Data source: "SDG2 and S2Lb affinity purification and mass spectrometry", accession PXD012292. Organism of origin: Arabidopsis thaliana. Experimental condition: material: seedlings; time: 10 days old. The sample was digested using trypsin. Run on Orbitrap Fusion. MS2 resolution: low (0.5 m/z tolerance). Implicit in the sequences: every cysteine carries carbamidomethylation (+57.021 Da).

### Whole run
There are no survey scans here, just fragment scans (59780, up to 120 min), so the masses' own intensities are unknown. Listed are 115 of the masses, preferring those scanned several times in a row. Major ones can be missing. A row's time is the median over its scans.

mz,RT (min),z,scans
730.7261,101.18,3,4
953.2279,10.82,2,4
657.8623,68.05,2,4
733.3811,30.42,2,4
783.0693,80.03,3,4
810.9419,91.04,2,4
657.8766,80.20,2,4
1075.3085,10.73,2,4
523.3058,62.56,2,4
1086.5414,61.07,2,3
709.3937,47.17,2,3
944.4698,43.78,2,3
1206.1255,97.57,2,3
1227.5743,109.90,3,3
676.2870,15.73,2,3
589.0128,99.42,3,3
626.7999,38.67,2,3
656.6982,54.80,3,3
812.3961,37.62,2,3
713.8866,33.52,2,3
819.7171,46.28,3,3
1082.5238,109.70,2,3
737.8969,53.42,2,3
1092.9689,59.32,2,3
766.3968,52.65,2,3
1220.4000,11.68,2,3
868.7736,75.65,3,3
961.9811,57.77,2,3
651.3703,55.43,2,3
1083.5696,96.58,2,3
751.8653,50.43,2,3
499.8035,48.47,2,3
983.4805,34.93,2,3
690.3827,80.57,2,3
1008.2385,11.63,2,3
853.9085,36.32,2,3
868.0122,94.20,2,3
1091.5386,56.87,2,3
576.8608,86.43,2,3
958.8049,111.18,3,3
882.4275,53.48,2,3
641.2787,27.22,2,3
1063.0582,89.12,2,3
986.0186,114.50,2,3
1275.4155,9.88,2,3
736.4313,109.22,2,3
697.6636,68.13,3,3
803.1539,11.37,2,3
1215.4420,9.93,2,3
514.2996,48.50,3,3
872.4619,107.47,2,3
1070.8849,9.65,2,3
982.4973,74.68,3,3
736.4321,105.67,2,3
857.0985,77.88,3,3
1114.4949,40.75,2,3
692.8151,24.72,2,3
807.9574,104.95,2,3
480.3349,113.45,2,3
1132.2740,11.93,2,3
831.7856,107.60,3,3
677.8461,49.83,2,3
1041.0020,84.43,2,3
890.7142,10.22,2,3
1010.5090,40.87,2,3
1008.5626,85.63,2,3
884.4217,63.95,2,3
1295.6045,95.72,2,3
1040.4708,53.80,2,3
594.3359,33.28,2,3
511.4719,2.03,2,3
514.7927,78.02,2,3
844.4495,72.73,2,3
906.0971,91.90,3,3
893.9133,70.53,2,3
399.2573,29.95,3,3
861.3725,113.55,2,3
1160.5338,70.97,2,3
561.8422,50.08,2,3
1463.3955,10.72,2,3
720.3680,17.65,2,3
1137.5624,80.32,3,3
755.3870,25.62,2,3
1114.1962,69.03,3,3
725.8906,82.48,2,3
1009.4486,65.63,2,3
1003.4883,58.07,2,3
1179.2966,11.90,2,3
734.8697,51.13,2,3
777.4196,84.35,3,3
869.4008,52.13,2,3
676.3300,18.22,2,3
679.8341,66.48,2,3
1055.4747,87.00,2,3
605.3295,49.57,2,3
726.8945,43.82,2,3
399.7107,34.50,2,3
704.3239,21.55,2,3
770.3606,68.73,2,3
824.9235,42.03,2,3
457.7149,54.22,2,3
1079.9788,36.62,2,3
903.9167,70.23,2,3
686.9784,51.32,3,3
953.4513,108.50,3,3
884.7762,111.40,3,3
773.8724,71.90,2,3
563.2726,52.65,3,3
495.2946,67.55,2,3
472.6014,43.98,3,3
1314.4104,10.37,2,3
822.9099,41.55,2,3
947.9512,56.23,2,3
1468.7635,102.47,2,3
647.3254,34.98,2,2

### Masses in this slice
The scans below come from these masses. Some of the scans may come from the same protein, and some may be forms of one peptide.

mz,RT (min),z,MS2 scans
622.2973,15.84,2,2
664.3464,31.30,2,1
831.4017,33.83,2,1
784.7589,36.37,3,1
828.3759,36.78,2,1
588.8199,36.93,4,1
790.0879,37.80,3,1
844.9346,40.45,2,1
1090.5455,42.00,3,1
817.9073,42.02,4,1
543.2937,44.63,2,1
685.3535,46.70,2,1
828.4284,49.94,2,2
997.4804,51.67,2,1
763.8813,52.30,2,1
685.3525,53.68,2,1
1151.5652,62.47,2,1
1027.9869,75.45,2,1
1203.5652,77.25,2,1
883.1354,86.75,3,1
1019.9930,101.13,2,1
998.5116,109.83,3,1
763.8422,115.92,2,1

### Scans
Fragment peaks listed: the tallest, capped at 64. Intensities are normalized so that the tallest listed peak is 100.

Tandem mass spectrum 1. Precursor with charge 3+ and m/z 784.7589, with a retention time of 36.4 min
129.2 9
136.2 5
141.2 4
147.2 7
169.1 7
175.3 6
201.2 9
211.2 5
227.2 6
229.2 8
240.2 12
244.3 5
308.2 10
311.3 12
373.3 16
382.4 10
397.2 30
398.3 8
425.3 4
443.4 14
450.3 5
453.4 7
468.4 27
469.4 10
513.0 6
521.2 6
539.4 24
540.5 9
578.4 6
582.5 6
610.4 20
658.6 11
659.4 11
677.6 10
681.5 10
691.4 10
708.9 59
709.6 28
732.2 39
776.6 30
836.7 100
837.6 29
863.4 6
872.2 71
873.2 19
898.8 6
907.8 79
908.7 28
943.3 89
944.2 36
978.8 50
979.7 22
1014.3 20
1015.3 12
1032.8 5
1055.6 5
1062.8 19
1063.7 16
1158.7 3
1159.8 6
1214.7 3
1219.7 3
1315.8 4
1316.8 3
Suggested sequence: [Delta:H(2)C(2)]-DSPAAAAAPDGATATKPKPPPIGPK
Conf.: 0.25
Other possibilities: something unlisted [0.75]
Fragment assignments: 129.2 y(1)-H2O, 147.2 y(1), 201.2 a(2), 211.2 b(2)-H2O, 227.2 y(2)-NH3, 229.2 b(2), 244.3 y(2), 308.2 b(3)-H2O, 397.2 b(4), 398.3 b(4) 13C, 450.3 b(5)-H2O, 468.4 b(5), 469.4 b(5) 13C, 539.4 b(6), 540.5 b(6) 13C, 610.4 b(7), 681.5 b(8), 708.9 y(23) 3+, 836.7 y(17) 2+, 872.2 y(18) 2+, 898.8 y(19)-H2O 2+, 907.8 y(19) 2+, 943.3 y(20) 2+, 978.8 y(21) 2+, 1014.3 y(22) 2+, 1062.8 y(23) 2+, 1159.8 y(11)

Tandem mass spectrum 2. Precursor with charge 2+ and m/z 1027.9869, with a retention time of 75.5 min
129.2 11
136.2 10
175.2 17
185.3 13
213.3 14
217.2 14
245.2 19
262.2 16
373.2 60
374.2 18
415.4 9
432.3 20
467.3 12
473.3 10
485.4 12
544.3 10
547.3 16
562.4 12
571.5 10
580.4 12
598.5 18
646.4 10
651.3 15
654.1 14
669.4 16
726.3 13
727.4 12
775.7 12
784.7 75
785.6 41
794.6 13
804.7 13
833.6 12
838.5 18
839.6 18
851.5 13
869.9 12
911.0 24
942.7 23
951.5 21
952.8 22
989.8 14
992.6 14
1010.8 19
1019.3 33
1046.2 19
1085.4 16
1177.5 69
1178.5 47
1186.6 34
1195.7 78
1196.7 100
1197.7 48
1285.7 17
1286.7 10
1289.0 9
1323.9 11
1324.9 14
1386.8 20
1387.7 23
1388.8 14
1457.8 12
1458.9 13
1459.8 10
Suggested sequence: DGPGGTLATVTEYM[Oxidation]VDGSLR
Conf.: 0.99
Fragment assignments: 136.2 imm(Y), 175.2 y(1), 415.4 y(4)-NH3, 432.3 y(4), 467.3 b(6)-H2O, 485.4 b(6), 547.3 y(5), 580.4 b(7)-H2O, 598.5 b(7), 646.4 y(6), 651.3 b(8)-H2O, 669.4 b(8), 851.5 b(10)-H2O, 1019.3 prec-H2O 2+, 1186.6 y(10), 1285.7 y(11), 1286.7 y(11) 13C, 1386.8 y(12), 1457.8 y(13), 1458.9 y(13) 13C

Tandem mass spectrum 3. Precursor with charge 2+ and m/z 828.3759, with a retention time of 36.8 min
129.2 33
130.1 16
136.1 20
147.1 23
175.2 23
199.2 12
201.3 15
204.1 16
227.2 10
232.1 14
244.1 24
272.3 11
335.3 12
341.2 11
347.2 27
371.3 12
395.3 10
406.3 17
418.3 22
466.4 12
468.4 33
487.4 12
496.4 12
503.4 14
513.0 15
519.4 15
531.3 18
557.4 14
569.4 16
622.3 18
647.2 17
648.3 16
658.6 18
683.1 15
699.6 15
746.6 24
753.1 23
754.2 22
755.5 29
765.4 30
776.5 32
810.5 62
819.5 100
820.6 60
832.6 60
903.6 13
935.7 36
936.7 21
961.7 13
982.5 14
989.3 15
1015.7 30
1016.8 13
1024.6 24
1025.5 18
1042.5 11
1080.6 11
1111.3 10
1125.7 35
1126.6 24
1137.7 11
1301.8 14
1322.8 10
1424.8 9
Suggested sequence: CADALTGTDLTSSSEK
Conf.: 0.90
Fragment assignments: 129.2 y(1)-H2O, 147.1 y(1), 204.1 a(2), 232.1 b(2), 347.2 b(3), 418.3 b(4), 503.4 a(5), 513.0 y(10) 2+, 519.4 y(5)-H2O, 531.3 b(5), 819.5 prec-H2O 2+, 1024.6 y(10), 1025.5 y(10) 13C, 1125.7 y(11), 1126.6 y(11) 13C, 1424.8 y(14)

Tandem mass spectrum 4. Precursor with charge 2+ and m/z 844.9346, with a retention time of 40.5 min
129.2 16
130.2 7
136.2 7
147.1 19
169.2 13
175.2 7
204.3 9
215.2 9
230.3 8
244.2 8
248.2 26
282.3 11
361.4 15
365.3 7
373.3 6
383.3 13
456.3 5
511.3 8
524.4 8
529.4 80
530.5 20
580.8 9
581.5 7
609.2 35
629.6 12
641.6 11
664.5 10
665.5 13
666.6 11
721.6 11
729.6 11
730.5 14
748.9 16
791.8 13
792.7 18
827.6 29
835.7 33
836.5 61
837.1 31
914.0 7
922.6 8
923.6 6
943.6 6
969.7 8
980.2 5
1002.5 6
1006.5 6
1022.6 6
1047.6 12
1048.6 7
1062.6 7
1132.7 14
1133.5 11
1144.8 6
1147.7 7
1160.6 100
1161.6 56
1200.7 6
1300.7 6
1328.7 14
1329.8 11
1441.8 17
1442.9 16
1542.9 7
Suggested sequence: NNEDYRSPAIPALTK
Conf.: 0.99
Fragment assignments: 129.2 y(1)-H2O, 136.2 imm(Y), 147.1 y(1), 230.3 y(2)-H2O, 248.2 y(2), 361.4 y(3), 456.3 b(4)-NH3, 511.3 y(5)-H2O, 524.4 b(9) 2+, 529.4 y(5), 530.5 y(5) 13C, 580.8 b(10) 2+, 609.2 y(11) 2+, 629.6 b(11) 2+, 721.6 b(13) 2+, 835.7 prec-H2O 2+, 1047.6 b(9), 1048.6 b(9) 13C, 1132.7 a(10), 1160.6 b(10), 1161.6 b(10) 13C, 1300.7 a(12), 1328.7 b(12), 1329.8 b(12) 13C, 1441.8 b(13), 1542.9 b(14)

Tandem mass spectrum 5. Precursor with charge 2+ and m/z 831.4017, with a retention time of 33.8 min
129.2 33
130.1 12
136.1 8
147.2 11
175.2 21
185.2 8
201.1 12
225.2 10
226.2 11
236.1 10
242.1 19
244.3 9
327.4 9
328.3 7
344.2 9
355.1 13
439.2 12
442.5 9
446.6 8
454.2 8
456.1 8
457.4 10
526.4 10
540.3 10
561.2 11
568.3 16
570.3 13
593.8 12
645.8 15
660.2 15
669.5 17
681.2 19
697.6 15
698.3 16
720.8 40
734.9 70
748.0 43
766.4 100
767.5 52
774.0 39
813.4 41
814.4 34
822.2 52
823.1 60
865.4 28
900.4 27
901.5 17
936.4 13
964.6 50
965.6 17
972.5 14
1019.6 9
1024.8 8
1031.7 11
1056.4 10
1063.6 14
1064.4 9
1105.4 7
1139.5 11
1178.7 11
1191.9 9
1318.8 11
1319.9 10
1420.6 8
Suggested sequence: IQENNVVVPEM[Oxidation]AM[Oxidation]R
Conf.: 0.99
Fragment assignments: 175.2 y(1), 225.2 b(2)-NH3, 242.1 b(2), 540.3 y(4), 669.5 y(5), 681.2 b(6)-NH3, 698.3 b(6), 766.4 y(6), 767.5 y(6) 13C, 822.2 prec-H2O 2+, 865.4 y(7), 964.6 y(8), 965.6 y(8) 13C, 1063.6 y(9), 1105.4 b(10)-NH3, 1420.6 y(12)

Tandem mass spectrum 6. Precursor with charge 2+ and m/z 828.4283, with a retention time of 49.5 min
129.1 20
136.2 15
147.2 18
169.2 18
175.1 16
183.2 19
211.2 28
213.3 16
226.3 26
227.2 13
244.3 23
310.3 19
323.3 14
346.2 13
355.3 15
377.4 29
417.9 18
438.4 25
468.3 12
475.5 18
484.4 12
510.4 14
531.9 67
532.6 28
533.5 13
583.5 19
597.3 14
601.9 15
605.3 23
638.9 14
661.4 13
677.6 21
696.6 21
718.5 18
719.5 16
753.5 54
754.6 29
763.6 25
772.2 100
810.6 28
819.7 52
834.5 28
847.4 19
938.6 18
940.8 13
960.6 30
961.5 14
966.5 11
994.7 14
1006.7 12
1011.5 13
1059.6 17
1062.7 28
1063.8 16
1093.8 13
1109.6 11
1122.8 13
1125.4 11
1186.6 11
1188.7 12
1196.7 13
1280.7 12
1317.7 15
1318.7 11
Suggested sequence: IPQEEVLEINETNK
Conf.: 0.99
Fragment assignments: 129.1 y(1)-H2O, 147.2 y(1), 183.2 a(2), 211.2 b(2), 468.3 b(4), 597.3 b(5), 605.3 y(5), 718.5 y(6), 772.2 y(13) 2+, 819.7 prec-H2O 2+, 847.4 y(7), 938.6 b(8), 960.6 y(8), 961.5 y(8) 13C, 1059.6 y(9), 1188.7 y(10), 1317.7 y(11), 1318.7 y(11) 13C

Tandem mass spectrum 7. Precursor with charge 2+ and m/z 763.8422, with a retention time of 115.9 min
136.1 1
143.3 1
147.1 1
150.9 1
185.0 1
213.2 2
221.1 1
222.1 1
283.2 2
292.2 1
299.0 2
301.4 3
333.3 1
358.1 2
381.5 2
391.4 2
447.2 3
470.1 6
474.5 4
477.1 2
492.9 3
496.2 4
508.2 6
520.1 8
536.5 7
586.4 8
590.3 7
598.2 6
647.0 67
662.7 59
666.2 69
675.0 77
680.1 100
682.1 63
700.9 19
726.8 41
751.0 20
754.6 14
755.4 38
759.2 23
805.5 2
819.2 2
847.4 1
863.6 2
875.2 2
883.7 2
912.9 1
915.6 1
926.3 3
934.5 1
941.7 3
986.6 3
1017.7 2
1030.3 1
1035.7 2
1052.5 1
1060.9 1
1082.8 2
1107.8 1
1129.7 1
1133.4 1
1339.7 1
Suggested sequence: unknown

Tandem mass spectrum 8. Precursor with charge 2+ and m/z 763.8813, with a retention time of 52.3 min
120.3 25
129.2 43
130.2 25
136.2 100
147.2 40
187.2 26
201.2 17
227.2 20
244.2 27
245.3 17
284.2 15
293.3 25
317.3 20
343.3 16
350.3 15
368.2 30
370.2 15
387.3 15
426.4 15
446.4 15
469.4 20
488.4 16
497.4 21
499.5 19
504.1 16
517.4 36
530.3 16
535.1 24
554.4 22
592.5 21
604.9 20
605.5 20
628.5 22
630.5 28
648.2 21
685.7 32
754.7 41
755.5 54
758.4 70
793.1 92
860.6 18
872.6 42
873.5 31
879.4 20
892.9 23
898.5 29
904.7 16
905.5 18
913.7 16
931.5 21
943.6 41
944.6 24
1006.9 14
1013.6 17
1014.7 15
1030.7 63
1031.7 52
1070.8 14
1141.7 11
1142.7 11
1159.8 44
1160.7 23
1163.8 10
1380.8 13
Suggested sequence: FGYESANGAIAEAVK
Conf.: 0.99
Fragment assignments: 129.2 y(1)-H2O, 136.2 imm(Y), 147.2 y(1), 187.2 b(2)-H2O, 317.3 y(3), 350.3 b(3)-H2O, 368.2 b(3), 446.4 y(4), 497.4 b(4), 517.4 y(5), 630.5 y(6), 754.7 prec-H2O 2+, 758.4 y(8), 872.6 y(9), 879.4 b(9)-H2O, 943.6 y(10), 944.6 y(10) 13C, 1013.6 y(11)-NH3, 1030.7 y(11), 1031.7 y(11) 13C, 1141.7 y(12)-H2O, 1159.8 y(12), 1160.7 y(12) 13C, 1380.8 b(14)

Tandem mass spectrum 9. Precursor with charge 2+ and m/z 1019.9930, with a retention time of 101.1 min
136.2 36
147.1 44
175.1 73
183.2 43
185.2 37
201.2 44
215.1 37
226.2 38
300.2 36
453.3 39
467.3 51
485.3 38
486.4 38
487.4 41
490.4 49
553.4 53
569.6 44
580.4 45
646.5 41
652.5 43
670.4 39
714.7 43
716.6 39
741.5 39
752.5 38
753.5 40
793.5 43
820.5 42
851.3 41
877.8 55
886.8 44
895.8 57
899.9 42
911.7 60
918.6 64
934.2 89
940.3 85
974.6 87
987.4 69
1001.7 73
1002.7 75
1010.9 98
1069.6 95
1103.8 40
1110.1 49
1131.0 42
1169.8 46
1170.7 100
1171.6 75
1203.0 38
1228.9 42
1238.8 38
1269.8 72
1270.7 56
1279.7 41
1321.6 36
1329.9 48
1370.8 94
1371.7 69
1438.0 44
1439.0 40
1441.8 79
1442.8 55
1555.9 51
Relative to scan 2, this peptide measures about 15.99 Da lighter. Shared peaks include scan 2's b(6), y(1) and y(6). Moved by the same mass: scan 2's y(10) to 1170.7, y(11) to 1269.8, y(12) to 1370.8, y(13) to 1441.8.
Suggested sequence: DGPGGTLATVTEYMVDGSLR
Conf.: 0.99
Fragment assignments: 136.2 imm(Y), 175.1 y(1), 467.3 b(6)-H2O, 485.3 b(6), 580.4 b(7)-H2O, 646.5 y(6), 752.5 b(9)-H2O, 934.2 y(18) 2+, 1010.9 prec-H2O 2+, 1069.6 y(9), 1170.7 y(10), 1171.6 y(10) 13C, 1269.8 y(11), 1270.7 y(11) 13C, 1370.8 y(12), 1371.7 y(12) 13C, 1441.8 y(13), 1442.8 y(13) 13C

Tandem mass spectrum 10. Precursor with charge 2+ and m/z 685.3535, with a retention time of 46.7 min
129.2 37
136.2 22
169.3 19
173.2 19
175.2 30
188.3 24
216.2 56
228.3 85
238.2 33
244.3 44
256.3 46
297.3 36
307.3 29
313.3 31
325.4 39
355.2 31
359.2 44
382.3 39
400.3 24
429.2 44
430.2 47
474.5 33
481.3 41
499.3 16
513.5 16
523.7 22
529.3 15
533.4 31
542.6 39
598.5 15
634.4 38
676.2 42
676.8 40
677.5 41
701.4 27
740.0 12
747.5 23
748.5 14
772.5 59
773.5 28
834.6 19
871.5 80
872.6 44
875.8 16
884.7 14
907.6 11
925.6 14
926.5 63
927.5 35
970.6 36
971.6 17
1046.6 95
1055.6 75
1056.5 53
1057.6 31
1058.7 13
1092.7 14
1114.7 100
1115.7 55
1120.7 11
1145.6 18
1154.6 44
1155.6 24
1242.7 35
Suggested sequence: [Acetyl]-NVGSVVAVDQDPK
Conf.: 0.85
Other possibilities: something unlisted [0.15]
Fragment assignments: 129.2 a(1) or y(1)-H2O, 228.3 a(2), 238.2 b(2)-H2O, 244.3 y(2), 256.3 b(2), 313.3 b(3), 359.2 y(3), 382.3 b(4)-H2O, 400.3 b(4), 481.3 b(5)-H2O, 499.3 b(5), 529.3 y(10) 2+, 598.5 b(6) or y(12)-H2O 2+, 676.2 prec-H2O 2+, 701.4 y(6), 772.5 y(7), 773.5 y(7) 13C, 871.5 y(8), 872.6 y(8) 13C, 970.6 y(9), 971.6 y(9) 13C, 1057.6 y(10), 1058.7 y(10) 13C, 1114.7 y(11), 1115.7 y(11) 13C

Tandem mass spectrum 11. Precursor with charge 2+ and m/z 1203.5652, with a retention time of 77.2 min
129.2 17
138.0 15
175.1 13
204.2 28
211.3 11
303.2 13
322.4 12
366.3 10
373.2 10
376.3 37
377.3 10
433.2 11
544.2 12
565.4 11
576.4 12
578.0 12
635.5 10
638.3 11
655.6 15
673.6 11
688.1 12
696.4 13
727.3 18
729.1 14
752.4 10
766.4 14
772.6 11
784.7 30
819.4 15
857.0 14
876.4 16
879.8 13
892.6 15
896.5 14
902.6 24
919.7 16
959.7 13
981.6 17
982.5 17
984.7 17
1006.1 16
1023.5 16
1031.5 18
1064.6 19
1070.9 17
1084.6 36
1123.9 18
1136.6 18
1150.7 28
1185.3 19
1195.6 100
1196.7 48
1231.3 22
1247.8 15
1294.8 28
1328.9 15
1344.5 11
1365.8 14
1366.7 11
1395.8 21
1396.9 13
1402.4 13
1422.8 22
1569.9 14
Suggested sequence: AYSASLDEFGAVGDGVTSNTAAFR
Conf.: 0.90
Fragment assignments: 175.1 y(1), 322.4 y(2) or b(3), 376.3 y(3)-NH3, 377.3 y(3)-NH3 13C, 565.4 y(5), 766.4 y(7), 819.4 b(8)-H2O, 984.7 b(9), 1023.5 y(10) or b(10)-H2O, 1084.6 a(11), 1195.6 y(12), 1196.7 y(12) 13C, 1294.8 y(13), 1365.8 y(14), 1366.7 y(14) 13C, 1422.8 y(15), 1569.9 y(16)

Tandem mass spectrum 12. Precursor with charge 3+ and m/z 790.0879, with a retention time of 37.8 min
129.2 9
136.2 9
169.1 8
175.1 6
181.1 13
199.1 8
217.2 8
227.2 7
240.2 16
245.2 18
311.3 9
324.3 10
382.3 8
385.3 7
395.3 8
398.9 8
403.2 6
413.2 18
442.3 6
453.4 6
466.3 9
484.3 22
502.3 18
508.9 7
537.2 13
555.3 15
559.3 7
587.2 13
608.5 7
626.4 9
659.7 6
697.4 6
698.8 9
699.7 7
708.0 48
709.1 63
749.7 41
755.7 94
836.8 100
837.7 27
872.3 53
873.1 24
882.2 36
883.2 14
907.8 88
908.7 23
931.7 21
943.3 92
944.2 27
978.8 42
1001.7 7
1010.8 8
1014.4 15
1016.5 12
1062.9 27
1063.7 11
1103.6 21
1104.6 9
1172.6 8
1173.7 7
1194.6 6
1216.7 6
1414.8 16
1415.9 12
Suggested sequence: unknown

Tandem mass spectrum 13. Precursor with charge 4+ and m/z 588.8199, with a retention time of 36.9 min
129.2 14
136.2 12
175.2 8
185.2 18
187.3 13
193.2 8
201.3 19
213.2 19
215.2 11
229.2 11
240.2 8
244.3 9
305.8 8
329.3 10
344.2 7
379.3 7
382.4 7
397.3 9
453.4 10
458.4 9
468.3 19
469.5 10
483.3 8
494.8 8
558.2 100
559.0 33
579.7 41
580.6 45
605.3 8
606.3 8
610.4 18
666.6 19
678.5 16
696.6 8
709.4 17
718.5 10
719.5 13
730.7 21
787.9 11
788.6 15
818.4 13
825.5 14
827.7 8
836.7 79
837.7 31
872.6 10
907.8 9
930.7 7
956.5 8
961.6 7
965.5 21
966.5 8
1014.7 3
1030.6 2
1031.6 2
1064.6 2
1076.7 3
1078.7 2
Suggested sequence: [Delta:H(2)C(2)]-DSPAAAAAPDGATATKPKPPPIGPK
Conf.: 0.75
Other possibilities: something unlisted [0.25]
Fragment assignments: 129.2 y(1)-H2O, 229.2 b(2), 244.3 y(2), 305.8 b(7) 2+, 379.3 b(4)-H2O, 397.3 b(4) or y(4)-NH3, 468.3 b(5) or y(14) 3+, 558.2 y(17) 3+, 580.6 y(11) 2+, 610.4 b(7), 666.6 y(13) 2+, 730.7 y(15) 2+, 787.9 y(16) 2+, 827.7 y(17)-H2O 2+, 836.7 y(17) 2+, 907.8 y(19) 2+, 930.7 y(9)

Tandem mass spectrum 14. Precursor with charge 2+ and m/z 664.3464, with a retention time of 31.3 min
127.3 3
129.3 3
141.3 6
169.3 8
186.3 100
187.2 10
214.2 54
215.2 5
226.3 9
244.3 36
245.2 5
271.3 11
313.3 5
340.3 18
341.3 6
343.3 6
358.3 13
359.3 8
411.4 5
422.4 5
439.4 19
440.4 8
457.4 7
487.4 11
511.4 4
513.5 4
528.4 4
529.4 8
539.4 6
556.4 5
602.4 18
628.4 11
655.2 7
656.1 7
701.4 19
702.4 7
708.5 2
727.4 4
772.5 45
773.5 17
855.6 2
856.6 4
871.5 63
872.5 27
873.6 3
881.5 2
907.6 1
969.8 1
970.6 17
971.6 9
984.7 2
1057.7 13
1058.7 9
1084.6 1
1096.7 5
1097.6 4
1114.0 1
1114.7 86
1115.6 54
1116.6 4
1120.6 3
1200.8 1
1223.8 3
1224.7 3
Against scan 10, the neutral mass is about 42.01 Da lighter. Shared peaks include that scan's y(3), y(6), y(7), y(8), y(9), y(10), y(10) 2+ and y(11). Shifted by that mass: that scan's b(2) to 214.2, b(3) to 271.3, b(4) to 358.3, b(5) to 457.4.
Suggested sequence: NVGSVVAVDQDPK
Conf.: 0.99
Fragment assignments: 129.3 y(1)-H2O, 186.3 a(2), 214.2 b(2), 226.3 y(2)-H2O, 244.3 y(2), 271.3 b(3), 340.3 b(4)-H2O, 358.3 b(4), 359.3 y(3), 439.4 b(5)-H2O, 457.4 b(5), 487.4 y(4), 528.4 a(6), 529.4 y(10) 2+, 539.4 b(6)-NH3, 556.4 b(6), 602.4 y(5), 701.4 y(6), 702.4 y(6) 13C, 708.5 b(8)-H2O, 772.5 y(7), 773.5 y(7) 13C, 871.5 y(8), 872.5 y(8) 13C, 970.6 y(9), 971.6 y(9) 13C, 1057.7 y(10), 1058.7 y(10) 13C, 1084.6 b(11), 1096.7 y(11)-H2O, 1114.7 y(11), 1115.6 y(11) 13C

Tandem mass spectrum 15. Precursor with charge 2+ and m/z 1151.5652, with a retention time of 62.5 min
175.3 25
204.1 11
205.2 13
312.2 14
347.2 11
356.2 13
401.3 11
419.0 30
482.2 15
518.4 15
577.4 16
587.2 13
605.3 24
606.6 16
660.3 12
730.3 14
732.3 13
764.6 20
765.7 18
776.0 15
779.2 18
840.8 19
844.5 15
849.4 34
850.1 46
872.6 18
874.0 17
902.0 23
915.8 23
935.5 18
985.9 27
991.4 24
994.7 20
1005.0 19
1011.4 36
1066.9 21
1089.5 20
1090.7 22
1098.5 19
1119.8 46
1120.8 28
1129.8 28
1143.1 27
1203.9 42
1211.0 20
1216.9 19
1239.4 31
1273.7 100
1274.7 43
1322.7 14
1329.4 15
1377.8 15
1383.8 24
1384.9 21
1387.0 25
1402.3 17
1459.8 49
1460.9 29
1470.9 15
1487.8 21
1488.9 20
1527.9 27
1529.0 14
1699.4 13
Suggested sequence: SVCEEPITLGPQGGLGQGM[Oxidation]SIR
Conf.: 0.90
Fragment assignments: 175.3 y(1), 347.2 b(3), 577.4 a(5), 587.2 b(5)-H2O, 605.3 b(5), 849.4 y(17) 2+, 1119.8 y(11), 1120.8 y(11) 13C, 1273.7 y(13), 1274.7 y(13) 13C, 1470.9 y(15)-NH3, 1487.8 y(15), 1488.9 y(15) 13C

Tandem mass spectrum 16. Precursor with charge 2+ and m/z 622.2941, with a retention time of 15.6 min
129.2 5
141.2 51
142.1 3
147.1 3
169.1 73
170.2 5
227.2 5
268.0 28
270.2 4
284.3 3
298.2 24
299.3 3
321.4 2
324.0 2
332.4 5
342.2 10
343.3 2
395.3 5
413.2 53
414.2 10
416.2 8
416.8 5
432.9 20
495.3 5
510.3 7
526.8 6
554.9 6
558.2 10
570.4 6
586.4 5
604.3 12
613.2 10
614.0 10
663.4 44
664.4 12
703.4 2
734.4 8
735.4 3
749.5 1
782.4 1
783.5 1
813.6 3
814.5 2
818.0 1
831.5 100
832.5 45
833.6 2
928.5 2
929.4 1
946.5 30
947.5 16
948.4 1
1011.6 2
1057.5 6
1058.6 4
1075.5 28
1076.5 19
Suggested sequence: [Delta:H(2)C(2)]-AAEDPAPASSSSK
Conf.: 0.85
Other possibilities: something unlisted [0.15]
Fragment assignments: 129.2 y(1)-H2O, 141.2 a(2), 147.1 y(1), 169.1 b(2), 270.2 a(3), 298.2 b(3), 332.4 y(7) 2+, 395.3 b(4)-H2O, 413.2 b(4), 414.2 b(4) 13C, 416.2 y(9) 2+, 495.3 y(5), 510.3 b(5), 613.2 prec-H2O 2+, 663.4 y(7), 664.4 y(7) 13C, 734.4 y(8), 735.4 y(8) 13C, 749.5 b(8), 813.6 y(9)-H2O, 831.5 y(9), 832.5 y(9) 13C, 928.5 y(10)-H2O, 946.5 y(10), 947.5 y(10) 13C, 1057.5 y(11)-H2O, 1075.5 y(11), 1076.5 y(11) 13C

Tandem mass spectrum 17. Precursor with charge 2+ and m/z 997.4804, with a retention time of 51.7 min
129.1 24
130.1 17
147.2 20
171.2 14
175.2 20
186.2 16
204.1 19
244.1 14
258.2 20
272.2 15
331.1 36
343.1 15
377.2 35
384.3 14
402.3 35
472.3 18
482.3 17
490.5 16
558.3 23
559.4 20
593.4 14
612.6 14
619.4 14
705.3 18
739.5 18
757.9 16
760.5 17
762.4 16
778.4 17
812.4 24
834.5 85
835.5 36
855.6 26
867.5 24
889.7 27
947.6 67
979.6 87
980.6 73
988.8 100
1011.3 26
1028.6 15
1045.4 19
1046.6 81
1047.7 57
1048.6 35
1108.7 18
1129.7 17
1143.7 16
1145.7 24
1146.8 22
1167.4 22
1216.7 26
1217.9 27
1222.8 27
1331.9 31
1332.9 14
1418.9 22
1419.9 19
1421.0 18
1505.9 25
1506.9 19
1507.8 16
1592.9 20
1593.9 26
Suggested sequence: SENASSSDAVVISQEITEK
Conf.: 0.99
Fragment assignments: 129.1 y(1)-H2O, 147.2 y(1), 258.2 y(2)-H2O, 331.1 b(3), 377.2 y(3), 384.3 b(4)-H2O, 402.3 b(4), 472.3 b(5)-NH3, 490.5 y(4), 558.3 b(6)-H2O, 619.4 y(5), 778.4 b(8), 834.5 y(7), 835.5 y(7) 13C, 889.7 y(17) 2+, 947.6 y(8), 988.8 prec-H2O 2+, 1028.6 y(9)-H2O, 1046.6 y(9), 1047.7 y(9) 13C, 1145.7 y(10), 1146.8 y(10) 13C, 1216.7 y(11), 1331.9 y(12), 1332.9 y(12) 13C, 1418.9 y(13), 1419.9 y(13) 13C, 1505.9 y(14), 1506.9 y(14) 13C, 1592.9 y(15)

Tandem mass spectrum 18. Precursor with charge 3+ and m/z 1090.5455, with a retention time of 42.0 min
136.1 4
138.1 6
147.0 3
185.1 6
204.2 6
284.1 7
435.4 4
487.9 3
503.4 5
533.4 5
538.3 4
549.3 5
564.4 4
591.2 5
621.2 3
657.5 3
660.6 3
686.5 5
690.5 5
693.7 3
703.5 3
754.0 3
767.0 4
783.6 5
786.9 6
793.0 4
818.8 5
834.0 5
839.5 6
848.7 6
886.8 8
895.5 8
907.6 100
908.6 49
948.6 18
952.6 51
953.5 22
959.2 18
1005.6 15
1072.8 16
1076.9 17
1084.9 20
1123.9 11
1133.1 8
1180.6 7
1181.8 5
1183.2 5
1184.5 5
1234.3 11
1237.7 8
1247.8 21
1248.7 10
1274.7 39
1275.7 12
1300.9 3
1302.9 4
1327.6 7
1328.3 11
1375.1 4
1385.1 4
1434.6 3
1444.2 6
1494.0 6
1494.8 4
Suggested sequence: LAVTDDTSSDLPHSTHVLSSTVPLGHSETHK picked at isotope +1
Conf.: 0.55
Other possibilities: something unlisted [0.45]
Fragment assignments: 147.0 y(1), 185.1 b(2), 690.5 y(13) 2+, 839.5 b(16) 2+, 959.2 y(18) 2+, 1005.6 y(9) or b(10), 1123.9 y(21)-H2O 2+ or b(22)-H2O 2+, 1237.7 b(24) 2+, 1274.7 y(12)-H2O, 1275.7 y(12)-H2O 13C

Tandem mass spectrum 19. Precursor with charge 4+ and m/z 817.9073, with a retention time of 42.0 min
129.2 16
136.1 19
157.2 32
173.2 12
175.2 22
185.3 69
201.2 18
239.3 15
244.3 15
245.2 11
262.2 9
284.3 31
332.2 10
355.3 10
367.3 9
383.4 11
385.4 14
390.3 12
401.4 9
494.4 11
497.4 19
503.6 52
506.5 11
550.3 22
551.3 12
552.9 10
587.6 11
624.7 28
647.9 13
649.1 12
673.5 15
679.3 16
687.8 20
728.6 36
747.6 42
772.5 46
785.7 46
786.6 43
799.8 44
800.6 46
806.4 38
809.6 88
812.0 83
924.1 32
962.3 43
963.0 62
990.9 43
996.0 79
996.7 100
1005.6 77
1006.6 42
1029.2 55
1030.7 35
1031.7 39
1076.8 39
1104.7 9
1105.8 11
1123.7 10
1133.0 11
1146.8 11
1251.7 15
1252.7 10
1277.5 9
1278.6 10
Suggested sequence: LAVTDDTSSDLPHSTHVLSSTVPLGHSETHK
Conf.: 0.90
Fragment assignments: 129.2 y(1)-H2O, 157.2 a(2), 185.3 b(2), 284.3 y(2) or b(3), 367.3 b(4)-H2O or y(3)-H2O, 385.4 y(3) or b(4), 497.4 y(4)-NH3, 503.6 y(9) 2+ or b(10) 2+, 552.9 y(10) 2+, 924.1 y(26) 3+, 962.3 y(27) 3+ or b(28) 3+, 996.0 y(28) 3+ or b(29) 3+, 1005.6 y(9), 1006.6 y(9) 13C, 1029.2 y(29) 3+, 1104.7 y(10), 1123.7 b(22)-H2O 2+ or y(21)-H2O 2+, 1133.0 y(21) 2+ or b(22) 2+, 1277.5 y(24) 2+

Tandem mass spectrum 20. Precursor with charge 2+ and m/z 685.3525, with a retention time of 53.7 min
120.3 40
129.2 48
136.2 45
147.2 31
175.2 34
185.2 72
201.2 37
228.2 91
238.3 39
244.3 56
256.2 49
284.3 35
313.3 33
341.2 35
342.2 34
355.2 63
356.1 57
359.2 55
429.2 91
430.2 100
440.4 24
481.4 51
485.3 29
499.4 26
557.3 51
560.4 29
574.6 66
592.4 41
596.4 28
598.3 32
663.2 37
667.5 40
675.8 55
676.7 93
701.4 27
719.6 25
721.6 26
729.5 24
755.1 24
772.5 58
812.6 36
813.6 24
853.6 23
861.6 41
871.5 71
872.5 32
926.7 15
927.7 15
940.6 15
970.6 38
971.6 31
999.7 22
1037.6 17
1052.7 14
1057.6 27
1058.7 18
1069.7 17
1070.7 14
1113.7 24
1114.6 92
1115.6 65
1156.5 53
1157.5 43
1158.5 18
The same precursor as scan 10, but 7 min later. Shared peaks include scan 10's y(2), y(3), y(6), y(7), y(8), y(9), y(10) and y(11).
Suggested sequence: [Acetyl]-NVGSVVAVDQDPK
Conf.: 0.85
Other possibilities: something unlisted [0.15]
Fragment assignments: 129.2 a(1) or y(1)-H2O, 147.2 y(1), 228.2 a(2), 244.3 y(2), 256.2 b(2), 313.3 b(3), 359.2 y(3), 499.4 b(5), 676.7 prec-H2O 2+, 701.4 y(6), 772.5 y(7), 853.6 y(8)-H2O, 871.5 y(8), 872.5 y(8) 13C, 970.6 y(9), 1057.6 y(10), 1058.7 y(10) 13C, 1114.6 y(11), 1115.6 y(11) 13C

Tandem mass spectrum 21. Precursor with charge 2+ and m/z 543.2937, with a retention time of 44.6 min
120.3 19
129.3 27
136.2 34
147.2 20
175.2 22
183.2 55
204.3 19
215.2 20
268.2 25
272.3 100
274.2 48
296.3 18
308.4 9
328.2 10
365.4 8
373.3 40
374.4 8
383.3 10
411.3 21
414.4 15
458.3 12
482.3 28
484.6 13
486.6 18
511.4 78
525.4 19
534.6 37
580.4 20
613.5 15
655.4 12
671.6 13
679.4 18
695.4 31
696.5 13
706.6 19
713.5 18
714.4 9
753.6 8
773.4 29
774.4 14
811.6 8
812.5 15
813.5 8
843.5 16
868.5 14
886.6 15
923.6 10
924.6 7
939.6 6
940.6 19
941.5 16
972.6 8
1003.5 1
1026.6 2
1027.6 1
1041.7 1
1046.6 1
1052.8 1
Suggested sequence: ICLPGGDVVR
Conf.: 0.55
Other possibilities: something unlisted [0.45]
Fragment assignments: 175.2 y(1), 274.2 y(2) or b(2), 373.3 y(3), 374.4 y(3) 13C, 534.6 prec-H2O 2+, 580.4 b(6)-H2O, 695.4 b(7)-H2O, 696.5 b(7)-H2O 13C, 713.5 b(7), 714.4 b(7) 13C, 812.5 b(8) or y(8), 972.6 y(9)

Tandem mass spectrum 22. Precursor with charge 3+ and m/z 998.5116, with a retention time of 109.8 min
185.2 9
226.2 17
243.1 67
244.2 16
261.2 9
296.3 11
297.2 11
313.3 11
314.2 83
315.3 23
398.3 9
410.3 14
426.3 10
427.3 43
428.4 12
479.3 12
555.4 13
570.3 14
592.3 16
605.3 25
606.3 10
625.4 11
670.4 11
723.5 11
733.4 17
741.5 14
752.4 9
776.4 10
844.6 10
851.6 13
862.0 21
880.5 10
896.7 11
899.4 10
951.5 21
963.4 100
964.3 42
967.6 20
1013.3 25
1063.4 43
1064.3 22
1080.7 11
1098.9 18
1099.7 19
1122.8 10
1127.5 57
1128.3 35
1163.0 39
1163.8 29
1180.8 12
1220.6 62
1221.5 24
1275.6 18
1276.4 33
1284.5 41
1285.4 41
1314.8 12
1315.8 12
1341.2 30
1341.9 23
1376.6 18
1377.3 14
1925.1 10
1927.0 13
Suggested sequence: NQALQDAGATVPTSFEALEVAIKETFDK
Conf.: 0.90
Fragment assignments: 226.2 b(2)-NH3, 243.1 b(2), 296.3 b(3)-H2O, 297.2 b(3)-NH3, 314.2 b(3), 410.3 b(4)-NH3, 427.3 b(4), 428.4 b(4) 13C, 555.4 b(5), 670.4 b(6), 723.5 b(7)-H2O, 741.5 b(7), 851.6 b(17) 2+ or b(9)-H2O, 880.5 y(7), 951.5 y(8), 963.4 y(17) 2+, 1063.4 y(19) 2+, 1098.9 y(20) 2+, 1127.5 y(21) 2+, 1163.0 y(22) 2+, 1220.6 y(23) 2+, 1284.5 y(24) 2+, 1341.2 y(25) 2+, 1376.6 y(26) 2+, 1925.1 y(17)

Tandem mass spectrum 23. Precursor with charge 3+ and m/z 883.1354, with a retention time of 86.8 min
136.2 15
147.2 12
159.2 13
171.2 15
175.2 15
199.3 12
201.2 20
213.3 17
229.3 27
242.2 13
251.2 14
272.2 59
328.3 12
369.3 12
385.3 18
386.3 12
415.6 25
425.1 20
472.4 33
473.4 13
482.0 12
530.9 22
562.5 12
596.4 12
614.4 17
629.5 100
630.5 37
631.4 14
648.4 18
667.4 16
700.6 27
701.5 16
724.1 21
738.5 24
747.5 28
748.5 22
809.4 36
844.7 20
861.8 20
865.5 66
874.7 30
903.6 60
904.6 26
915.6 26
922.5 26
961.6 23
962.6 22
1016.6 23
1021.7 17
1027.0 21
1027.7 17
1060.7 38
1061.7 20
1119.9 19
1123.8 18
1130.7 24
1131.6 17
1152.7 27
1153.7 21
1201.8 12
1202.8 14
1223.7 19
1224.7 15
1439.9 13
Suggested sequence: HLSPNVVTLVEQEANTNTAPFLPR
Conf.: 0.99
Fragment assignments: 175.2 y(1), 251.2 b(2), 272.2 y(2), 385.3 y(3), 425.1 b(8) 2+, 530.9 b(10) 2+, 629.5 y(5), 630.5 y(5) 13C, 648.4 b(6), 700.6 y(6), 701.5 y(6) 13C, 724.1 b(13) 2+, 747.5 b(7), 915.6 y(8), 961.6 b(9), 1016.6 y(9), 1060.7 b(10), 1061.7 b(10) 13C, 1130.7 y(10), 1131.6 y(10) 13C, 1201.8 y(11)

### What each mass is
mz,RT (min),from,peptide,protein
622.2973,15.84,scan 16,[Delta:H(2)C(2)]-AAEDPAPASSSSK,PSAE1
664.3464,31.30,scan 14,NVGSVVAVDQDPK,PSAE1 (or a close relative)
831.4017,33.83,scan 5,IQENNVVVPEM[Oxidation]AM[Oxidation]R,At5g45510
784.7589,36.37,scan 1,[Delta:H(2)C(2)]-DSPAAAAAPDGATATKPKPPPIGPK (only a guess),"PSAE1, if the peptide is right"
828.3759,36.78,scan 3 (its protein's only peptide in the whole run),CADALTGTDLTSSSEK,SKI2 (rests on one peptide)
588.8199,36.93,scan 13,[Delta:H(2)C(2)]-DSPAAAAAPDGATATKPKPPPIGPK (uncertain),"PSAE1, if the peptide is right"
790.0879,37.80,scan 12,no label,-
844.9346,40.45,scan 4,NNEDYRSPAIPALTK,AGT1
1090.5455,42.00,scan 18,LAVTDDTSSDLPHSTHVLSSTVPLGHSETHK picked at isotope +1 (uncertain),"EIF4G, if the peptide is right"
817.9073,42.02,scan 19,LAVTDDTSSDLPHSTHVLSSTVPLGHSETHK,EIF4G
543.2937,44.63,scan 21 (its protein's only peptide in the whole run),ICLPGGDVVR (uncertain),"SUVH6, if the peptide is right (rests on one peptide)"
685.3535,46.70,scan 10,[Acetyl]-NVGSVVAVDQDPK,PSAE1 (or a close relative)
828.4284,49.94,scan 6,IPQEEVLEINETNK,At5g45510
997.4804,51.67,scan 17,SENASSSDAVVISQEITEK,At5g45510
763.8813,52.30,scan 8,FGYESANGAIAEAVK,SCL5
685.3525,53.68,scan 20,[Acetyl]-NVGSVVAVDQDPK,PSAE1 (or a close relative)
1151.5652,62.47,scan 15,SVCEEPITLGPQGGLGQGM[Oxidation]SIR,EIF4G
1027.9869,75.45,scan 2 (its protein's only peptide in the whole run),DGPGGTLATVTEYM[Oxidation]VDGSLR,RAF20 (rests on one peptide)
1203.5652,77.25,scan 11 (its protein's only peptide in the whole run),AYSASLDEFGAVGDGVTSNTAAFR,Polygalacturonase (A0A5S9XVT1) (rests on one peptide)
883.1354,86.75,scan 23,HLSPNVVTLVEQEANTNTAPFLPR,SCL5
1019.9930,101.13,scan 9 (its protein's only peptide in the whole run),DGPGGTLATVTEYMVDGSLR,RAF20 (rests on one peptide)
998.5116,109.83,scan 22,NQALQDAGATVPTSFEALEVAIKETFDK,ACLB-1
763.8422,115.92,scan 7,no label,-

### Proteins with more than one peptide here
- Scans 5, 6 and 17: 3 peptides of Probable disease resistance protein At5g45510 (At5g45510, Q8VZC7). These scans cover residues 542-555, 984-1002 and 1053-1066 of its 1222 residues.
- Scans 8 and 23: 2 peptides of Scarecrow-like protein 5 (SCL5, Q8H125). These scans cover residues 316-330 and 457-480 of its 597 residues.
- Scans 10, 14, 16 and 20: 2 peptides of Photosystem I reaction center subunit IV A, chloroplastic (PSAE1, Q9S831). These scans cover residues 45-57 and 99-111 of its 143 residues. 1 of the peptides could also come from a close relative. Scans 1 and 13 may belong here too.
- Scans 15 and 19: 2 peptides of Eukaryotic translation initiation factor 4G (EIF4G, Q76E23). These scans cover residues 767-797 and 1420-1441 of its 1727 residues. Scan 18 may belong here too.